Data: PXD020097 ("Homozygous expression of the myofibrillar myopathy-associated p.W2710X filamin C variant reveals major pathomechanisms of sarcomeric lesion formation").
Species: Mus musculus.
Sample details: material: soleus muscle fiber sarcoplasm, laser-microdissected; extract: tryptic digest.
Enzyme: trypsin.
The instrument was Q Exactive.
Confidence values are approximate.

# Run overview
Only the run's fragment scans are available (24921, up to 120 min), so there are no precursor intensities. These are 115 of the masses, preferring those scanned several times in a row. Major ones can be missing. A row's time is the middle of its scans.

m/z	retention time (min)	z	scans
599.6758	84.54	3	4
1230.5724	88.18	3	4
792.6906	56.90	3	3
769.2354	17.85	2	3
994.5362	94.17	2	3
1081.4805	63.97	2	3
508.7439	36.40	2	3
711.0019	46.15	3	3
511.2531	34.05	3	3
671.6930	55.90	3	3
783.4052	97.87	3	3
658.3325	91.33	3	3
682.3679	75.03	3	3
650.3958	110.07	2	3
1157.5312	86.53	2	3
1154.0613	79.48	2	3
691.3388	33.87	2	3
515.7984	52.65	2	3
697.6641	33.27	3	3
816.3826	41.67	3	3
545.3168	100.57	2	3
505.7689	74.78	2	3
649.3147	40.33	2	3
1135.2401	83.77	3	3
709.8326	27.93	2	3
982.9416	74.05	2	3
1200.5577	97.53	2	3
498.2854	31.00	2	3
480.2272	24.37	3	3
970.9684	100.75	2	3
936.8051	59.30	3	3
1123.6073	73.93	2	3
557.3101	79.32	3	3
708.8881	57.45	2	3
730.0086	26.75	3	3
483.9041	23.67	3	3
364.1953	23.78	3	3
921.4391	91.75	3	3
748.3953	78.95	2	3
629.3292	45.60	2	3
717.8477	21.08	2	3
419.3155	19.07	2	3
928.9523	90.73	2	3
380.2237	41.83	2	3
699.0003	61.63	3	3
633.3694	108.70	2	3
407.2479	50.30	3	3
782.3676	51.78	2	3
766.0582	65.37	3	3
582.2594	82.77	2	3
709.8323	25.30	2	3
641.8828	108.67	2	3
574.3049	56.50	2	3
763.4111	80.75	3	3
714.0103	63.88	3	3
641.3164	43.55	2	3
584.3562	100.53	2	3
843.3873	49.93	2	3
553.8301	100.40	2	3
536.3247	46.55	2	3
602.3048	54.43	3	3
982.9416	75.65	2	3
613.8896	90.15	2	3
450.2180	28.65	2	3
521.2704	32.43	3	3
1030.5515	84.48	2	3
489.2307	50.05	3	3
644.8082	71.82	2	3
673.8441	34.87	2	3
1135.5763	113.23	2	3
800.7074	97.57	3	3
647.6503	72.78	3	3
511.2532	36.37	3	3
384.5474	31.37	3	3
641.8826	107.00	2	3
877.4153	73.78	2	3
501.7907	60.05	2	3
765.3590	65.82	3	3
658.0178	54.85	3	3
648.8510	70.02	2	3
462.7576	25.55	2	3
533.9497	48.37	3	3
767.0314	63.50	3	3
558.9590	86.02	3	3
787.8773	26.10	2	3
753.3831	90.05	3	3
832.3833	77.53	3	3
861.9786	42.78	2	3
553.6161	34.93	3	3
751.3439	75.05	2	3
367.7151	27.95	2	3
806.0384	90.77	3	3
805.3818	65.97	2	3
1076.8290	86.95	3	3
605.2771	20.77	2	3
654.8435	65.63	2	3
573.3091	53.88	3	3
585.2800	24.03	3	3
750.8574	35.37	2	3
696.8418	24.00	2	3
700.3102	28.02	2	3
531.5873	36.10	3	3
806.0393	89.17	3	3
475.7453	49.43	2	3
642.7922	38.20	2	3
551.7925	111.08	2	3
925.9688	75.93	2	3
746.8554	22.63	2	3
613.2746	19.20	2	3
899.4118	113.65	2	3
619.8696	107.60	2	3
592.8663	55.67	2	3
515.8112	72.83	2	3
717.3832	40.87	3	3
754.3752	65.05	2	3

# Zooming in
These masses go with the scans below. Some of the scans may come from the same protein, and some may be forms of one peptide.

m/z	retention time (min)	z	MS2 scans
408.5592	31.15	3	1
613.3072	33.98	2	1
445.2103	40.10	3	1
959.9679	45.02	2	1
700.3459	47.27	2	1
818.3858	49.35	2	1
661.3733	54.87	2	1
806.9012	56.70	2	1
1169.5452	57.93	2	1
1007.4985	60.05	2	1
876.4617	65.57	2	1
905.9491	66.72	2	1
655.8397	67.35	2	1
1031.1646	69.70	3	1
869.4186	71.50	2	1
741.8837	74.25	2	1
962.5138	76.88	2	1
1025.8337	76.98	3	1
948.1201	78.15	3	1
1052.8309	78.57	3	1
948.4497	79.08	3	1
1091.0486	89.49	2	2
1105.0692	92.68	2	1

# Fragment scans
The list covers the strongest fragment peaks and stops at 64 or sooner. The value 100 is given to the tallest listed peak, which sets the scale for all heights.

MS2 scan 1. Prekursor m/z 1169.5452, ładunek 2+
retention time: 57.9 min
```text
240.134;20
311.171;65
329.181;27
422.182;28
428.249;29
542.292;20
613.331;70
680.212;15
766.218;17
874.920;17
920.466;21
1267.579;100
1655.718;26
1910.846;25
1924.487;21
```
Top hit: (+57.02)-VTAVNAAGNSEPSEASNFISC(+57.02)R
How sure: 40%
Alternative assignments: something else (60%)
From: Titin (Ttn, A2ASS6), if the peptide is right
Annotated peaks:
240.134	b(2)-H2O+
311.171	b(3)-H2O+
329.181	b(3)+
422.182	y(3)+
428.249	b(4)+
542.292	b(5)+
613.331	b(6)+
1267.579	y(11)+
1910.846	y(18)+

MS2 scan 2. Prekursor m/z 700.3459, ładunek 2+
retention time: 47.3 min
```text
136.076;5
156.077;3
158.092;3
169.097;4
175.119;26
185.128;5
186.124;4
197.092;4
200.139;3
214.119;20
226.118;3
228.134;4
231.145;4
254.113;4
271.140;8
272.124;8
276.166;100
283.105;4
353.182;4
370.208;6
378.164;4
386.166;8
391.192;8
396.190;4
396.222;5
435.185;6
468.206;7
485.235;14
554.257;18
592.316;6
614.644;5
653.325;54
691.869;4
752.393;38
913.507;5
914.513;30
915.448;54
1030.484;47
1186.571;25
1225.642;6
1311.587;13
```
Top hit: VNK(+27.99)DYVVYDTR
How sure: 90%
From: Titin (Ttn, A2ASS6)
Annotated peaks:
136.076	imm. Y
158.092	y(1)-NH3+
175.119	y(1)+
186.124	a(2)+
197.092	b(2)-NH3+
214.119	b(2)+
271.140	int(NK(+27.99))
272.124	int(K(+27.99)D)
276.166	y(2)+
353.182	b(3)-NH3+
370.208	b(3)+
378.164	int(DYV)
386.166	int(NK(+27.99)D)
391.192	y(3)+
435.185	int(K(+27.99)DY)
468.206	b(4)-NH3+
485.235	b(4)+
554.257	y(4)+
653.325	y(5)+
752.393	y(6)+
915.448	y(7)+
1030.484	y(8)+
1186.571	y(9)+

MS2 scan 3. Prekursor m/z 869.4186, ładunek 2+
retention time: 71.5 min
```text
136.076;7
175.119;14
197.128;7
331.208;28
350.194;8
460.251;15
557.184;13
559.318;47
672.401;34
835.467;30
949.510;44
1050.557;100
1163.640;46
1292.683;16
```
Top hit: DDGGTEITNYIVEK(+27.99)R
How sure: 90%
From: Titin (Ttn, A2ASS6)
Annotated peaks:
136.076	imm. Y
175.119	y(1)+
331.208	y(2)+
460.251	y(3)+
557.184	b(6)-H2O+
559.318	y(4)+
672.401	y(5)+
835.467	y(6)+
949.510	y(7)+
1050.557	y(8)+
1163.640	y(9)+
1292.683	y(10)+

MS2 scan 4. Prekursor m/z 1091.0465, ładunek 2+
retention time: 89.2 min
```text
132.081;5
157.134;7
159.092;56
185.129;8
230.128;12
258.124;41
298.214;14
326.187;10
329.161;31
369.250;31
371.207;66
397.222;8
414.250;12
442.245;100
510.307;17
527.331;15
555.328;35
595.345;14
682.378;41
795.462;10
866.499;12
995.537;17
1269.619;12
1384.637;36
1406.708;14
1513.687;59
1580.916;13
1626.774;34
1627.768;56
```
Top hit: LAWALIEDNC(+57.02)EALSYTAIK
How sure: 99%
From: Titin (Ttn, A2ASS6)
Annotated peaks:
157.134	a(2)+
159.092	imm. W
185.129	b(2)+
230.128	int(AW-CO)
258.124	int(AW)
298.214	int(ALI)
329.161	int(AWA)
371.207	b(3)+
414.250	a(4)+
442.245	b(4)+
527.331	a(5)+
555.328	b(5)+
595.345	y(5)+
682.378	y(6)+
795.462	y(7)+
866.499	y(8)+
995.537	y(9)+
1269.619	y(11)+
1384.637	y(12)+
1513.687	y(13)+
1626.774	y(14)+
1627.768	y(14)+ iso1

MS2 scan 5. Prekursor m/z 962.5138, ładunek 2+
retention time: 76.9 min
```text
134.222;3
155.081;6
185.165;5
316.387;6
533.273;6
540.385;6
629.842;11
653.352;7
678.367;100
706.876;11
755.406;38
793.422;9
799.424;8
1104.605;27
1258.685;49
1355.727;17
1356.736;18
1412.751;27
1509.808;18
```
Top hit: VLDSPGPPGPITFK(+27.99)DVTR
How sure: 40%
Alternative assignments: something else (60%)
From: Titin (Ttn, A2ASS6), if the peptide is right
Annotated peaks:
155.081	int(PG)
185.165	a(2)+
629.842	y(11)++
678.367	y(12)++
706.876	y(13)++
755.406	y(14)++
793.422	y(6)+
1104.605	y(9)+
1258.685	y(11)+
1355.727	y(12)+
1356.736	y(12)+ iso1
1412.751	y(13)+
1509.808	y(14)+

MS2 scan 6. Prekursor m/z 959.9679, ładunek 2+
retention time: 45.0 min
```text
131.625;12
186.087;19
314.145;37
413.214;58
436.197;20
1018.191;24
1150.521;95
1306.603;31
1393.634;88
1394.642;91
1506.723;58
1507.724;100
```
Top hit: NAAGVISK(+27.99)GSESTGPVTC(+57.02)R
How sure: 40%
Alternative assignments: something else (60%)
From: Titin (Ttn, A2ASS6), if the peptide is right
Annotated peaks:
186.087	b(2)+
314.145	b(4)+
413.214	b(5)+
436.197	y(3)+
1150.521	y(11)+
1306.603	y(12)+
1393.634	y(13)+
1394.642	y(13)+ iso1
1506.723	y(14)+
1507.724	y(14)+ iso1

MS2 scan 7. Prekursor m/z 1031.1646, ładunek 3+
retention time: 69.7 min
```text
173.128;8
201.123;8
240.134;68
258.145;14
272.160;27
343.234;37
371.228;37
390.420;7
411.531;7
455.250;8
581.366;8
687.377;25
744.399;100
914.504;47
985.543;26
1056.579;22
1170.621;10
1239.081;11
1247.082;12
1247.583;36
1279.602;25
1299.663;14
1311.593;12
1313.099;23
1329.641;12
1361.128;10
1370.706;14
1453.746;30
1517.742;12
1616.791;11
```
Top hit: VTGLVEGNEYEFHVM(+15.99)AENAAGIGPASGISR
How sure: 99%
From: Titin (Ttn, A2ASS6)
Annotated peaks:
173.128	a(2)+
201.123	b(2)+
240.134	b(3)-H2O+
258.145	b(3)+
272.160	int(TGL)
343.234	a(4)+
371.228	b(4)+
687.377	y(7)+
744.399	y(8)+
914.504	y(10)+
985.543	y(11)+
1056.579	y(12)+
1170.621	y(13)+
1247.082	y(24)++
1279.602	y(25)-CH4SO++
1299.663	y(14)+
1311.593	y(25)++
1361.128	y(26)++
1370.706	y(15)+
1453.746	y(16)-CH4SO+
1517.742	y(16)+
1616.791	y(17)+

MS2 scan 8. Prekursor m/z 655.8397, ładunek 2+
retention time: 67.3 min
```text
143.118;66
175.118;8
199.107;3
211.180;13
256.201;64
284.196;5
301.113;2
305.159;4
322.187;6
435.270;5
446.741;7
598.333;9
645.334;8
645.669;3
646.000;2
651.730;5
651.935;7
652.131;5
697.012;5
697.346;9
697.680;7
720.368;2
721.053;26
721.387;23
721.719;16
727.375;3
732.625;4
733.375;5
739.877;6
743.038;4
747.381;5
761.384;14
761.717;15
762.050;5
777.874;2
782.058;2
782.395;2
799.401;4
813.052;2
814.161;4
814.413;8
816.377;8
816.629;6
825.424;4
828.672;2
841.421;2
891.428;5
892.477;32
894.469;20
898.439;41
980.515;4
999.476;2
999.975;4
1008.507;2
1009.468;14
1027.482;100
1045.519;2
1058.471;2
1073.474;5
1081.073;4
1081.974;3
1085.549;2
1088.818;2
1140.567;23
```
Top hit: GLIEGLDYQFR
How sure: 99%
From: Titin (Ttn, A2ASS6)
Annotated peaks:
143.118	a(2)+
175.118	y(1)+
256.201	a(3)+
284.196	b(3)+
305.159	y(2)-NH3+
322.187	y(2)+
841.421	y(6)+
898.439	y(7)+
1009.468	y(8)-H2O+
1027.482	y(8)+
1140.567	y(9)+

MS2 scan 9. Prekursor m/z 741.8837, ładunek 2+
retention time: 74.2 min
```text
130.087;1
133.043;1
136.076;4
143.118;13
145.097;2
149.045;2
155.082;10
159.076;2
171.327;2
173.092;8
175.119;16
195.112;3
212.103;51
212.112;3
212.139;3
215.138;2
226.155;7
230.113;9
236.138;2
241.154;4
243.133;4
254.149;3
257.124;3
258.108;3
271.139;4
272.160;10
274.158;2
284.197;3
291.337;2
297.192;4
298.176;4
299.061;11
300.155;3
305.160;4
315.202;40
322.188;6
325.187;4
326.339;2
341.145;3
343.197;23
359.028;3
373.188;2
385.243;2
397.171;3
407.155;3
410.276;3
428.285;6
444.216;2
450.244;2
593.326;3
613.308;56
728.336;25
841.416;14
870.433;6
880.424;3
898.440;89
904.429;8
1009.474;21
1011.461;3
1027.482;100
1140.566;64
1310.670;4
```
Relative to scan 8, the neutral mass is about 172.09 Da heavier. Shared peaks include scan 8's y(1)+, y(2)+, y(6)+, y(7)+, y(8)+ and y(9)+.
Top hit: ATGLIEGLDYQFR
How sure: 99%
From: Titin (Ttn, A2ASS6)
Annotated peaks:
136.076	imm. Y
145.097	a(2)+
155.082	b(2)-H2O+
159.076	int(TG)
173.092	b(2)+
175.119	y(1)+
212.103	b(3)-H2O+
215.138	int(IE-CO)
230.113	b(3)+
243.133	int(IE)
254.149	int(TGL-H2O)
272.160	int(TGL)
284.197	int(GLI)
300.155	int(IEG)
305.160	y(2)-NH3+
315.202	a(4)+
322.188	y(2)+
325.187	b(4)-H2O+
343.197	b(4)+
385.243	int(TGLI)
407.155	int(DYQ)
450.244	y(3)+
613.308	y(4)+
728.336	y(5)+
841.416	y(6)+
880.424	y(7)-H2O+
898.440	y(7)+
1009.474	y(8)-H2O+
1027.482	y(8)+
1140.566	y(9)+
1310.670	y(11)+

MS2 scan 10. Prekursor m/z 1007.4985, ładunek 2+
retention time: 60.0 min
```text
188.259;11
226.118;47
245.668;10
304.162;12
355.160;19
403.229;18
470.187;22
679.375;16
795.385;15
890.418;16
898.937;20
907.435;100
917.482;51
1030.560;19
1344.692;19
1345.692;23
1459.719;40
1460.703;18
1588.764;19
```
Top hit: SLPQEDGGAEITHYIVER
How sure: 99%
From: Titin (Ttn, A2ASS6)
Annotated peaks:
226.118	int(PQ)
304.162	y(2)+
355.160	int(PQE)
403.229	y(3)+
470.187	int(PQED)
679.375	y(5)+
898.937	y(16)-NH3++
907.435	y(16)++
917.482	y(7)+
1030.560	y(8)+
1344.692	y(12)+
1345.692	y(12)+ iso1
1459.719	y(13)+
1588.764	y(14)+

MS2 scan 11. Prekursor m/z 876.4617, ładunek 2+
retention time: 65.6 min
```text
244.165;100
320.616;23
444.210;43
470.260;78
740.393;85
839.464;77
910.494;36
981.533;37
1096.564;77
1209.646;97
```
Top hit: AGSDLVLDAAVGGK(+27.99)PEPK
How sure: 90%
From: Titin (Ttn, A2ASS6)
Annotated peaks:
244.165	y(2)+
444.210	b(5)+
470.260	y(4)+
740.393	y(7)+
839.464	y(8)+
910.494	y(9)+
981.533	y(10)+
1096.564	y(11)+
1209.646	y(12)+

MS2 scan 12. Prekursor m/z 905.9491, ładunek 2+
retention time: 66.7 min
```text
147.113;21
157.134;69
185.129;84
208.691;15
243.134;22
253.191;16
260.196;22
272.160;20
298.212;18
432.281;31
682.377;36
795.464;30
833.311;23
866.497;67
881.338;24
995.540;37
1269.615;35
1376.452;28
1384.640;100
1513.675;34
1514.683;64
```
Relative to scan 4, the neutral mass is about 370.19 Da lighter. Shared peaks include that scan's y(6)+, y(7)+, y(8)+, y(9)+, y(11)+, y(12)+ and y(13)+. Moved by the same mass: scan 4's b(5)+ to 185.129 (b(2)+ here).
Top hit: ALIEDNC(+57.02)EALSYTAIK
How sure: 99%
From: Titin (Ttn, A2ASS6)
Annotated peaks:
147.113	y(1)+
157.134	a(2)+
185.129	b(2)+
243.134	int(IE)
260.196	y(2)+
272.160	int(ALS)
298.212	b(3)+
432.281	y(4)+
682.377	y(6)+
795.464	y(7)+
866.497	y(8)+
995.540	y(9)+
1269.615	y(11)+
1384.640	y(12)+
1513.675	y(13)+

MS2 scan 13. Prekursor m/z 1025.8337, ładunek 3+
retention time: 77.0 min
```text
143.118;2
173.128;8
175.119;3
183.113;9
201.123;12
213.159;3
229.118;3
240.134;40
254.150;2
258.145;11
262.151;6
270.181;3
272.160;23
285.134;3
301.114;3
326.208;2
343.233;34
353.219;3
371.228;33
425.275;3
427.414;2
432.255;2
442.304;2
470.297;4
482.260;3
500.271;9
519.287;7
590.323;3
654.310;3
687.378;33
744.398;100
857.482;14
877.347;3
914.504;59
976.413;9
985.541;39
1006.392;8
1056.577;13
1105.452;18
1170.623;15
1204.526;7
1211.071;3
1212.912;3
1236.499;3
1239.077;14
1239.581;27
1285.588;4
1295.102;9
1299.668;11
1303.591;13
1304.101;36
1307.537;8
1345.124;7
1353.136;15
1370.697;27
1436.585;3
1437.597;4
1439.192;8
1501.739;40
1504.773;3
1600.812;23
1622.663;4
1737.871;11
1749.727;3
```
Against scan 7, the neutral mass is about 15.99 Da lighter. Shared peaks include that scan's y(7)+, y(8)+, y(10)+, y(11)+, y(12)+, y(13)+, y(14)+ and y(15)+. Shifted by that mass, divided by the ion's charge: scan 7's y(16)+ to 1501.739, y(17)+ to 1600.812, y(24)++ to 1239.077, y(25)++ to 1303.591, y(26)++ to 1353.136.
Top hit: VTGLVEGNEYEFHVMAENAAGIGPASGISR
How sure: 99%
From: Titin (Ttn, A2ASS6)
Annotated peaks:
173.128	a(2)+
175.119	y(1)+
183.113	b(2)-H2O+
201.123	b(2)+
213.159	int(LV)
229.118	int(VE)
240.134	b(3)-H2O+
254.150	int(TGL-H2O)
258.145	b(3)+
262.151	y(2)+
270.181	int(GLV)
272.160	int(TGL)
285.134	int(FH)
301.114	int(EGN)
343.233	a(4)+
353.219	b(4)-H2O+
371.228	b(4)+
432.255	y(4)+
442.304	a(5)+
470.297	b(5)+
519.287	y(5)+
590.323	y(6)+
687.378	y(7)+
744.398	y(8)+
857.482	y(9)+
914.504	y(10)+
985.541	y(11)+
1056.577	y(12)+
1170.623	y(13)+
1239.077	y(24)++
1239.581	y(24)++ iso1
1299.668	y(14)+
1303.591	y(25)++
1304.101	y(25)++ iso1
1353.136	y(26)++
1370.697	y(15)+
1501.739	y(16)+
1600.812	y(17)+
1737.871	y(18)+

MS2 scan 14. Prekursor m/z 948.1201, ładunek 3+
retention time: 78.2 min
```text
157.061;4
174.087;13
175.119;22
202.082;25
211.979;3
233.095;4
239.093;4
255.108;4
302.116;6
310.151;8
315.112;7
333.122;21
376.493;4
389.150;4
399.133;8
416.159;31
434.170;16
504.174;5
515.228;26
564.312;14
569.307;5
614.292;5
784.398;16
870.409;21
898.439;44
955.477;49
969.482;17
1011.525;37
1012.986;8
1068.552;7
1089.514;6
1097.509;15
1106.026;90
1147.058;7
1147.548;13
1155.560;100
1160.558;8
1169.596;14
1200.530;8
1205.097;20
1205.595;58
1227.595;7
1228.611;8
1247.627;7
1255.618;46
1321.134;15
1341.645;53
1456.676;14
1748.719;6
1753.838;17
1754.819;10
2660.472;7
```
Top hit: NSMTVVWDRPTVDGGSEINGYFLER
How sure: 99%
From: Titin (Ttn, A2ASS6)
Annotated peaks:
174.087	a(2)+
175.119	y(1)+
202.082	b(2)+
233.095	int(MT)
302.116	int(WD)
315.112	b(3)-H2O+
333.122	b(3)+
416.159	b(4)-H2O+
434.170	b(4)+
515.228	b(5)-H2O+
564.312	y(4)+
784.398	y(6)+
898.439	y(7)+
955.477	y(17)++
1011.525	y(8)+
1012.986	y(18)++
1089.514	b(9)+
1097.509	y(19)-NH3++
1106.026	y(19)++
1155.560	y(20)++
1205.097	y(21)++
1227.595	y(10)+
1255.618	y(22)++
1321.134	y(23)++
1341.645	y(12)+
1456.676	y(13)+
1753.838	y(16)+

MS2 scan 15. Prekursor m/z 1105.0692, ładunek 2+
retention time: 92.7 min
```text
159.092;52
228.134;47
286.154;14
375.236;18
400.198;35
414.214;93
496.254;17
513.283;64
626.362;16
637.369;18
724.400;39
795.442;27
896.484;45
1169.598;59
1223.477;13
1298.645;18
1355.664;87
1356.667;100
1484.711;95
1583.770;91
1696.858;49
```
Top hit: LNWVIVEGEC(+57.02)LTASYVVTR
How sure: 99%
From: Titin (Ttn, A2ASS6)
Annotated peaks:
159.092	imm. W
228.134	b(2)+
286.154	int(WV)
375.236	y(3)+
400.198	int(NWV)
414.214	b(3)+
496.254	b(4)-NH3+
513.283	b(4)+
626.362	b(5)+
637.369	y(5)+
724.400	y(6)+
795.442	y(7)+
896.484	y(8)+
1169.598	y(10)+
1298.645	y(11)+
1355.664	y(12)+
1356.667	y(12)+ iso1
1484.711	y(13)+
1583.770	y(14)+
1696.858	y(15)+

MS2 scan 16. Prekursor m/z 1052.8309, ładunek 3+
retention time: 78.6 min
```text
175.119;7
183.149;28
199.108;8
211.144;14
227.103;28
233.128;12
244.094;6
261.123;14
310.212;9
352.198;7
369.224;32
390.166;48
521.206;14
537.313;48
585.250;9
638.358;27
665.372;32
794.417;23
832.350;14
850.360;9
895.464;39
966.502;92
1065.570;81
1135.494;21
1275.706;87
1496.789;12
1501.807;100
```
Top hit: VSAENEYGVGEPYEMPEPIVATEQPAPPR
How sure: 90%
From: Titin (Ttn, A2ASS6)
Annotated peaks:
175.119	y(1)+
183.149	int(PI-CO)
199.108	int(EP-CO)
211.144	int(PI)
227.103	int(EP)
233.128	int(PY-CO)
244.094	int(EN)
261.123	int(PY)
310.212	int(PIV)
352.198	y(3)-NH3+
369.224	y(3)+
390.166	int(EPY)
521.206	int(PYEM)
537.313	y(5)+
638.358	y(12)++
665.372	y(6)+
794.417	y(7)+
832.350	b(8)-H2O+
850.360	b(8)+
895.464	y(8)+
966.502	y(9)+
1065.570	y(10)+
1135.494	b(11)+
1275.706	y(12)+
1501.807	y(14)+

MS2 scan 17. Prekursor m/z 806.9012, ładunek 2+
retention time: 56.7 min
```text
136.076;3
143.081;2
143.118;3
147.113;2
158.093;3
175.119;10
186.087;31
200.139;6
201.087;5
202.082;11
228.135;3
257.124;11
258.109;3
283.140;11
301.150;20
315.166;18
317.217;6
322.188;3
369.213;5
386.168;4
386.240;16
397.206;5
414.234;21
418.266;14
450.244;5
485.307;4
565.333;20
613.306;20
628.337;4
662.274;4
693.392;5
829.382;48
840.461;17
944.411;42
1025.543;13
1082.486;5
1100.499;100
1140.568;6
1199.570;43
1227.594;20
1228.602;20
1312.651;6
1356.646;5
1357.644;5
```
Top hit: VSNLVK(+27.99)DSEYQFR
How sure: 90%
From: Titin (Ttn, A2ASS6)
Annotated peaks:
136.076	imm. Y
158.093	y(1)-NH3+
175.119	y(1)+
200.139	int(NL-CO)
202.082	int(SN)
228.135	int(NL)
283.140	b(3)-H2O+
301.150	b(3)+
315.166	int(SNL)
322.188	y(2)+
386.240	a(4)+
397.206	b(4)-NH3+
414.234	b(4)+
450.244	y(3)+
613.306	y(4)+
829.382	y(6)+
944.411	y(7)+
1082.486	y(8)-H2O+
1100.499	y(8)+
1199.570	y(9)+
1312.651	y(10)+

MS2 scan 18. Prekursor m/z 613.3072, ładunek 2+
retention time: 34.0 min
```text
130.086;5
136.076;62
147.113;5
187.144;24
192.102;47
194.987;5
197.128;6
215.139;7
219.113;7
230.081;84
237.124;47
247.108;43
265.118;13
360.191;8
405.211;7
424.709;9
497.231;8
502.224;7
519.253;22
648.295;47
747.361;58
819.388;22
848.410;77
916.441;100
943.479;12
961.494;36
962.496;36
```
Top hit: YTLTVENNSGK
How sure: 99%
From: Titin (Ttn, A2ASS6)
Annotated peaks:
130.086	y(1)-NH3+
136.076	imm. Y
147.113	y(1)+
187.144	int(TL-CO)
197.128	int(TL-H2O)
215.139	int(TL)
237.124	a(2)+
247.108	b(2)-H2O+
265.118	b(2)+
360.191	b(3)-H2O+
405.211	y(4)+
424.709	y(8)++
502.224	y(5)-NH3+
519.253	y(5)+
648.295	y(6)+
747.361	y(7)+
848.410	y(8)+
943.479	y(9)-H2O+
961.494	y(9)+
962.496	y(9)+ iso1

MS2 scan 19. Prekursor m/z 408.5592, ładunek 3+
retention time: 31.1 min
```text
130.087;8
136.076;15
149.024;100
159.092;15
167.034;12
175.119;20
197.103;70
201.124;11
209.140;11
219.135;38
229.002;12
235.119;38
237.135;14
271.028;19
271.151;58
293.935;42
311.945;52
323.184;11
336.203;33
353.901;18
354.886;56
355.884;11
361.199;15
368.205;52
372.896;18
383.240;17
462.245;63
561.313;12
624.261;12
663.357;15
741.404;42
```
Top hit: (+57.02)-GRPPPTVTWR
How sure: 55%
Alternative assignments: something else (45%)
From: Titin (Ttn, A2ASS6), if the peptide is right
Annotated peaks:
159.092	imm. W
175.119	y(1)+
271.151	b(2)+
361.199	y(2)+
368.205	b(3)+
462.245	y(3)+
561.313	y(4)+
663.357	b(6)+
741.404	y(6)-H2O+

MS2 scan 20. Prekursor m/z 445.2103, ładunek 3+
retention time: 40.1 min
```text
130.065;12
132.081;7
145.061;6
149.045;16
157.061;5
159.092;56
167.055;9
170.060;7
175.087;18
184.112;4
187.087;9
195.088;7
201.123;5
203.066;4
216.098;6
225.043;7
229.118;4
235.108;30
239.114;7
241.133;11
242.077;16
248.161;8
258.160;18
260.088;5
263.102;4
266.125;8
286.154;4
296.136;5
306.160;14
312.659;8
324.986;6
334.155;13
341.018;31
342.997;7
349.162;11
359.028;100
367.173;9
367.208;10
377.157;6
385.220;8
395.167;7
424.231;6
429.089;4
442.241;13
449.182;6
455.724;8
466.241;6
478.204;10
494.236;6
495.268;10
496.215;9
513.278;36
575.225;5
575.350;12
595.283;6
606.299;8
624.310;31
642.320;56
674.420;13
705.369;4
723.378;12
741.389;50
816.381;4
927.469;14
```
Top hit: GSDFWVEAGHTK
How sure: 99%
From: Titin (Ttn, A2ASS6)
Annotated peaks:
145.061	b(2)+
159.092	imm. W
195.088	int(GH)
201.123	int(VE-CO)
203.066	int(SD)
229.118	int(VE)
235.108	int(DF-CO)
239.114	int(HT)
242.077	b(3)-H2O+
248.161	y(2)+
258.160	int(WV-CO)
260.088	b(3)+
263.102	int(DF)
266.125	int(AGH)
286.154	int(WV)
296.136	int(GHT)
306.160	int(FW-CO)
312.659	y(6)-H2O++
334.155	int(FW)
367.173	int(AGHT)
367.208	y(3)-H2O+
385.220	y(3)+
395.167	int(EAGH)
424.231	y(4)-H2O+
442.241	y(4)+
449.182	int(DFW)
455.724	y(8)-NH3++
495.268	y(5)-H2O+
513.278	y(5)+
575.225	b(5)-H2O+
595.283	y(10)++
624.310	y(6)-H2O+
642.320	y(6)+
723.378	y(7)-H2O+
741.389	y(7)+
927.469	y(8)+

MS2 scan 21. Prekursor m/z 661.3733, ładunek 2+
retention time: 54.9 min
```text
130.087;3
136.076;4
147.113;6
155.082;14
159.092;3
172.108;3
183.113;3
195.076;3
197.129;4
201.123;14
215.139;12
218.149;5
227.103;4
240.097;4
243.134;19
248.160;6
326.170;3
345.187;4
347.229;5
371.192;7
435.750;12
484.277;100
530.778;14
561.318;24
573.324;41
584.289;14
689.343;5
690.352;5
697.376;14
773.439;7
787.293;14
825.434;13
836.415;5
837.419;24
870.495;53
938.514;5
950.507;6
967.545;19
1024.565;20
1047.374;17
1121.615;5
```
Top hit: VTPGPPSIPEVTK
How sure: 99%
From: Titin (Ttn, A2ASS6)
Annotated peaks:
130.087	y(1)-NH3+
147.113	y(1)+
155.082	int(PG)
183.113	b(2)-H2O+
201.123	b(2)+
227.103	int(PE)
248.160	y(2)+
326.170	int(PEV)
347.229	y(3)+
435.750	y(8)++
484.277	y(9)++
561.318	y(11)++
573.324	y(5)+
773.439	y(7)+
870.495	y(8)+
967.545	y(9)+
1024.565	y(10)+
1121.615	y(11)+

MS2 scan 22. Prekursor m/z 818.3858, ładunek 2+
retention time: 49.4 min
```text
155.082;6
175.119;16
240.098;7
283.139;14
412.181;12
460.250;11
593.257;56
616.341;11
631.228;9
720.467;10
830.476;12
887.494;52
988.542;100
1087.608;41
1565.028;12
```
Top hit: GDSC(+57.02)EVTGTIK(+27.99)AVDR
How sure: 90%
From: Titin (Ttn, A2ASS6)
Annotated peaks:
175.119	y(1)+
460.250	y(4)+
616.341	y(5)+
830.476	y(7)+
887.494	y(8)+
988.542	y(9)+
1087.608	y(10)+

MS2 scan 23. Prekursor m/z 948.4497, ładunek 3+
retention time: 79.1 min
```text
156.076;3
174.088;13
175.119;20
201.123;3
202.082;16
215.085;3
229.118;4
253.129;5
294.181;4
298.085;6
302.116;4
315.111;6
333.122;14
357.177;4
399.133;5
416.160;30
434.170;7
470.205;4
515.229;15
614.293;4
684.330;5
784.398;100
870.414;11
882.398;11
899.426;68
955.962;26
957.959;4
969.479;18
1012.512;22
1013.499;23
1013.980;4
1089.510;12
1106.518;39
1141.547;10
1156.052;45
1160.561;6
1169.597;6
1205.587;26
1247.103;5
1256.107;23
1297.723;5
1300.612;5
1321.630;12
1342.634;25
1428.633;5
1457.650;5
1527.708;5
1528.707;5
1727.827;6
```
Relative to scan 14, this peptide measures about 0.99 Da heavier. Recurring here: scan 14's b(2)+, b(3)+, b(4)+, b(9)+, y(1)+ and y(6)+. Shifted by that mass, divided by the ion's charge: scan 14's y(7)+ to 899.426, y(8)+ to 1012.512, y(12)+ to 1342.634, y(13)+ to 1457.650, y(17)++ to 955.962.
Top hit: NSMTVVWDRPTVDGGSEIN(+0.98)GYFLER
How sure: 99%
From: Titin (Ttn, A2ASS6)
Annotated peaks:
174.088	a(2)+
175.119	y(1)+
201.123	int(TV)
202.082	b(2)+
229.118	int(IN(+0.98))
315.111	b(3)-H2O+
333.122	b(3)+
416.160	b(4)-H2O+
434.170	b(4)+
515.229	b(5)-H2O+
614.293	b(6)-H2O+
784.398	y(6)+
882.398	y(7)-NH3+
899.426	y(7)+
955.962	y(17)++
1012.512	y(8)+
1089.510	b(9)+
1106.518	y(19)++
1141.547	y(9)+
1156.052	y(20)++
1205.587	y(21)++
1247.103	y(22)-H2O++
1256.107	y(22)++
1321.630	y(23)++
1342.634	y(12)+
1457.650	y(13)+

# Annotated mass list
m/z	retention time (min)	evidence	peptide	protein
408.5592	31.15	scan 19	(+57.02)-GRPPPTVTWR (uncertain)	Ttn, if the peptide is right
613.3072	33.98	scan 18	YTLTVENNSGK	Ttn
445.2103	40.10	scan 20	GSDFWVEAGHTK	Ttn
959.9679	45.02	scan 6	NAAGVISK(+27.99)GSESTGPVTC(+57.02)R (only a guess)	Ttn, if the peptide is right
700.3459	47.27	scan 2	VNK(+27.99)DYVVYDTR	Ttn
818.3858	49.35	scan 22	GDSC(+57.02)EVTGTIK(+27.99)AVDR	Ttn
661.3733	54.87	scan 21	VTPGPPSIPEVTK	Ttn
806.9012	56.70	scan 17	VSNLVK(+27.99)DSEYQFR	Ttn
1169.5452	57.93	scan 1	(+57.02)-VTAVNAAGNSEPSEASNFISC(+57.02)R (only a guess)	Ttn, if the peptide is right
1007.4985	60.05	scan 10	SLPQEDGGAEITHYIVER	Ttn
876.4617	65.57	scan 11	AGSDLVLDAAVGGK(+27.99)PEPK	Ttn
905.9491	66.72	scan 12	ALIEDNC(+57.02)EALSYTAIK	Ttn
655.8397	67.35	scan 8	GLIEGLDYQFR	Ttn
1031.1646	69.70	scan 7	VTGLVEGNEYEFHVM(+15.99)AENAAGIGPASGISR	Ttn
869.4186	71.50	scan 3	DDGGTEITNYIVEK(+27.99)R	Ttn
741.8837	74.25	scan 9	ATGLIEGLDYQFR	Ttn
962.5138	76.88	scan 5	VLDSPGPPGPITFK(+27.99)DVTR (only a guess)	Ttn, if the peptide is right
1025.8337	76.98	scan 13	VTGLVEGNEYEFHVMAENAAGIGPASGISR	Ttn
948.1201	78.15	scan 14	NSMTVVWDRPTVDGGSEINGYFLER	Ttn
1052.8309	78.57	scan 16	VSAENEYGVGEPYEMPEPIVATEQPAPPR	Ttn
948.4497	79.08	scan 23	NSMTVVWDRPTVDGGSEIN(+0.98)GYFLER	Ttn
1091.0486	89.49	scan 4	LAWALIEDNC(+57.02)EALSYTAIK	Ttn
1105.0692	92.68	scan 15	LNWVIVEGEC(+57.02)LTASYVVTR	Ttn

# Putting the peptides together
- Scans 2, 3, 4, 7, 8, 9, 10, 11, 12, 13, 14, 15, 16, 17, 18, 20, 21, 22 and 23: 17 peptides of Titin (Ttn, A2ASS6). These scans cover residues 28853-28865, 28869-28893, 29507-29519, 29607-29619, 29886-29904, 30003-30032, 30126-30140, 30215-30225, 30311-30339, 30377-30388, 30556-30570, 30850-30867, 30951-30968, 30974-30992 and 31078-31088 of its 35213 residues. Scans 1, 5, 6 and 19 may belong here too.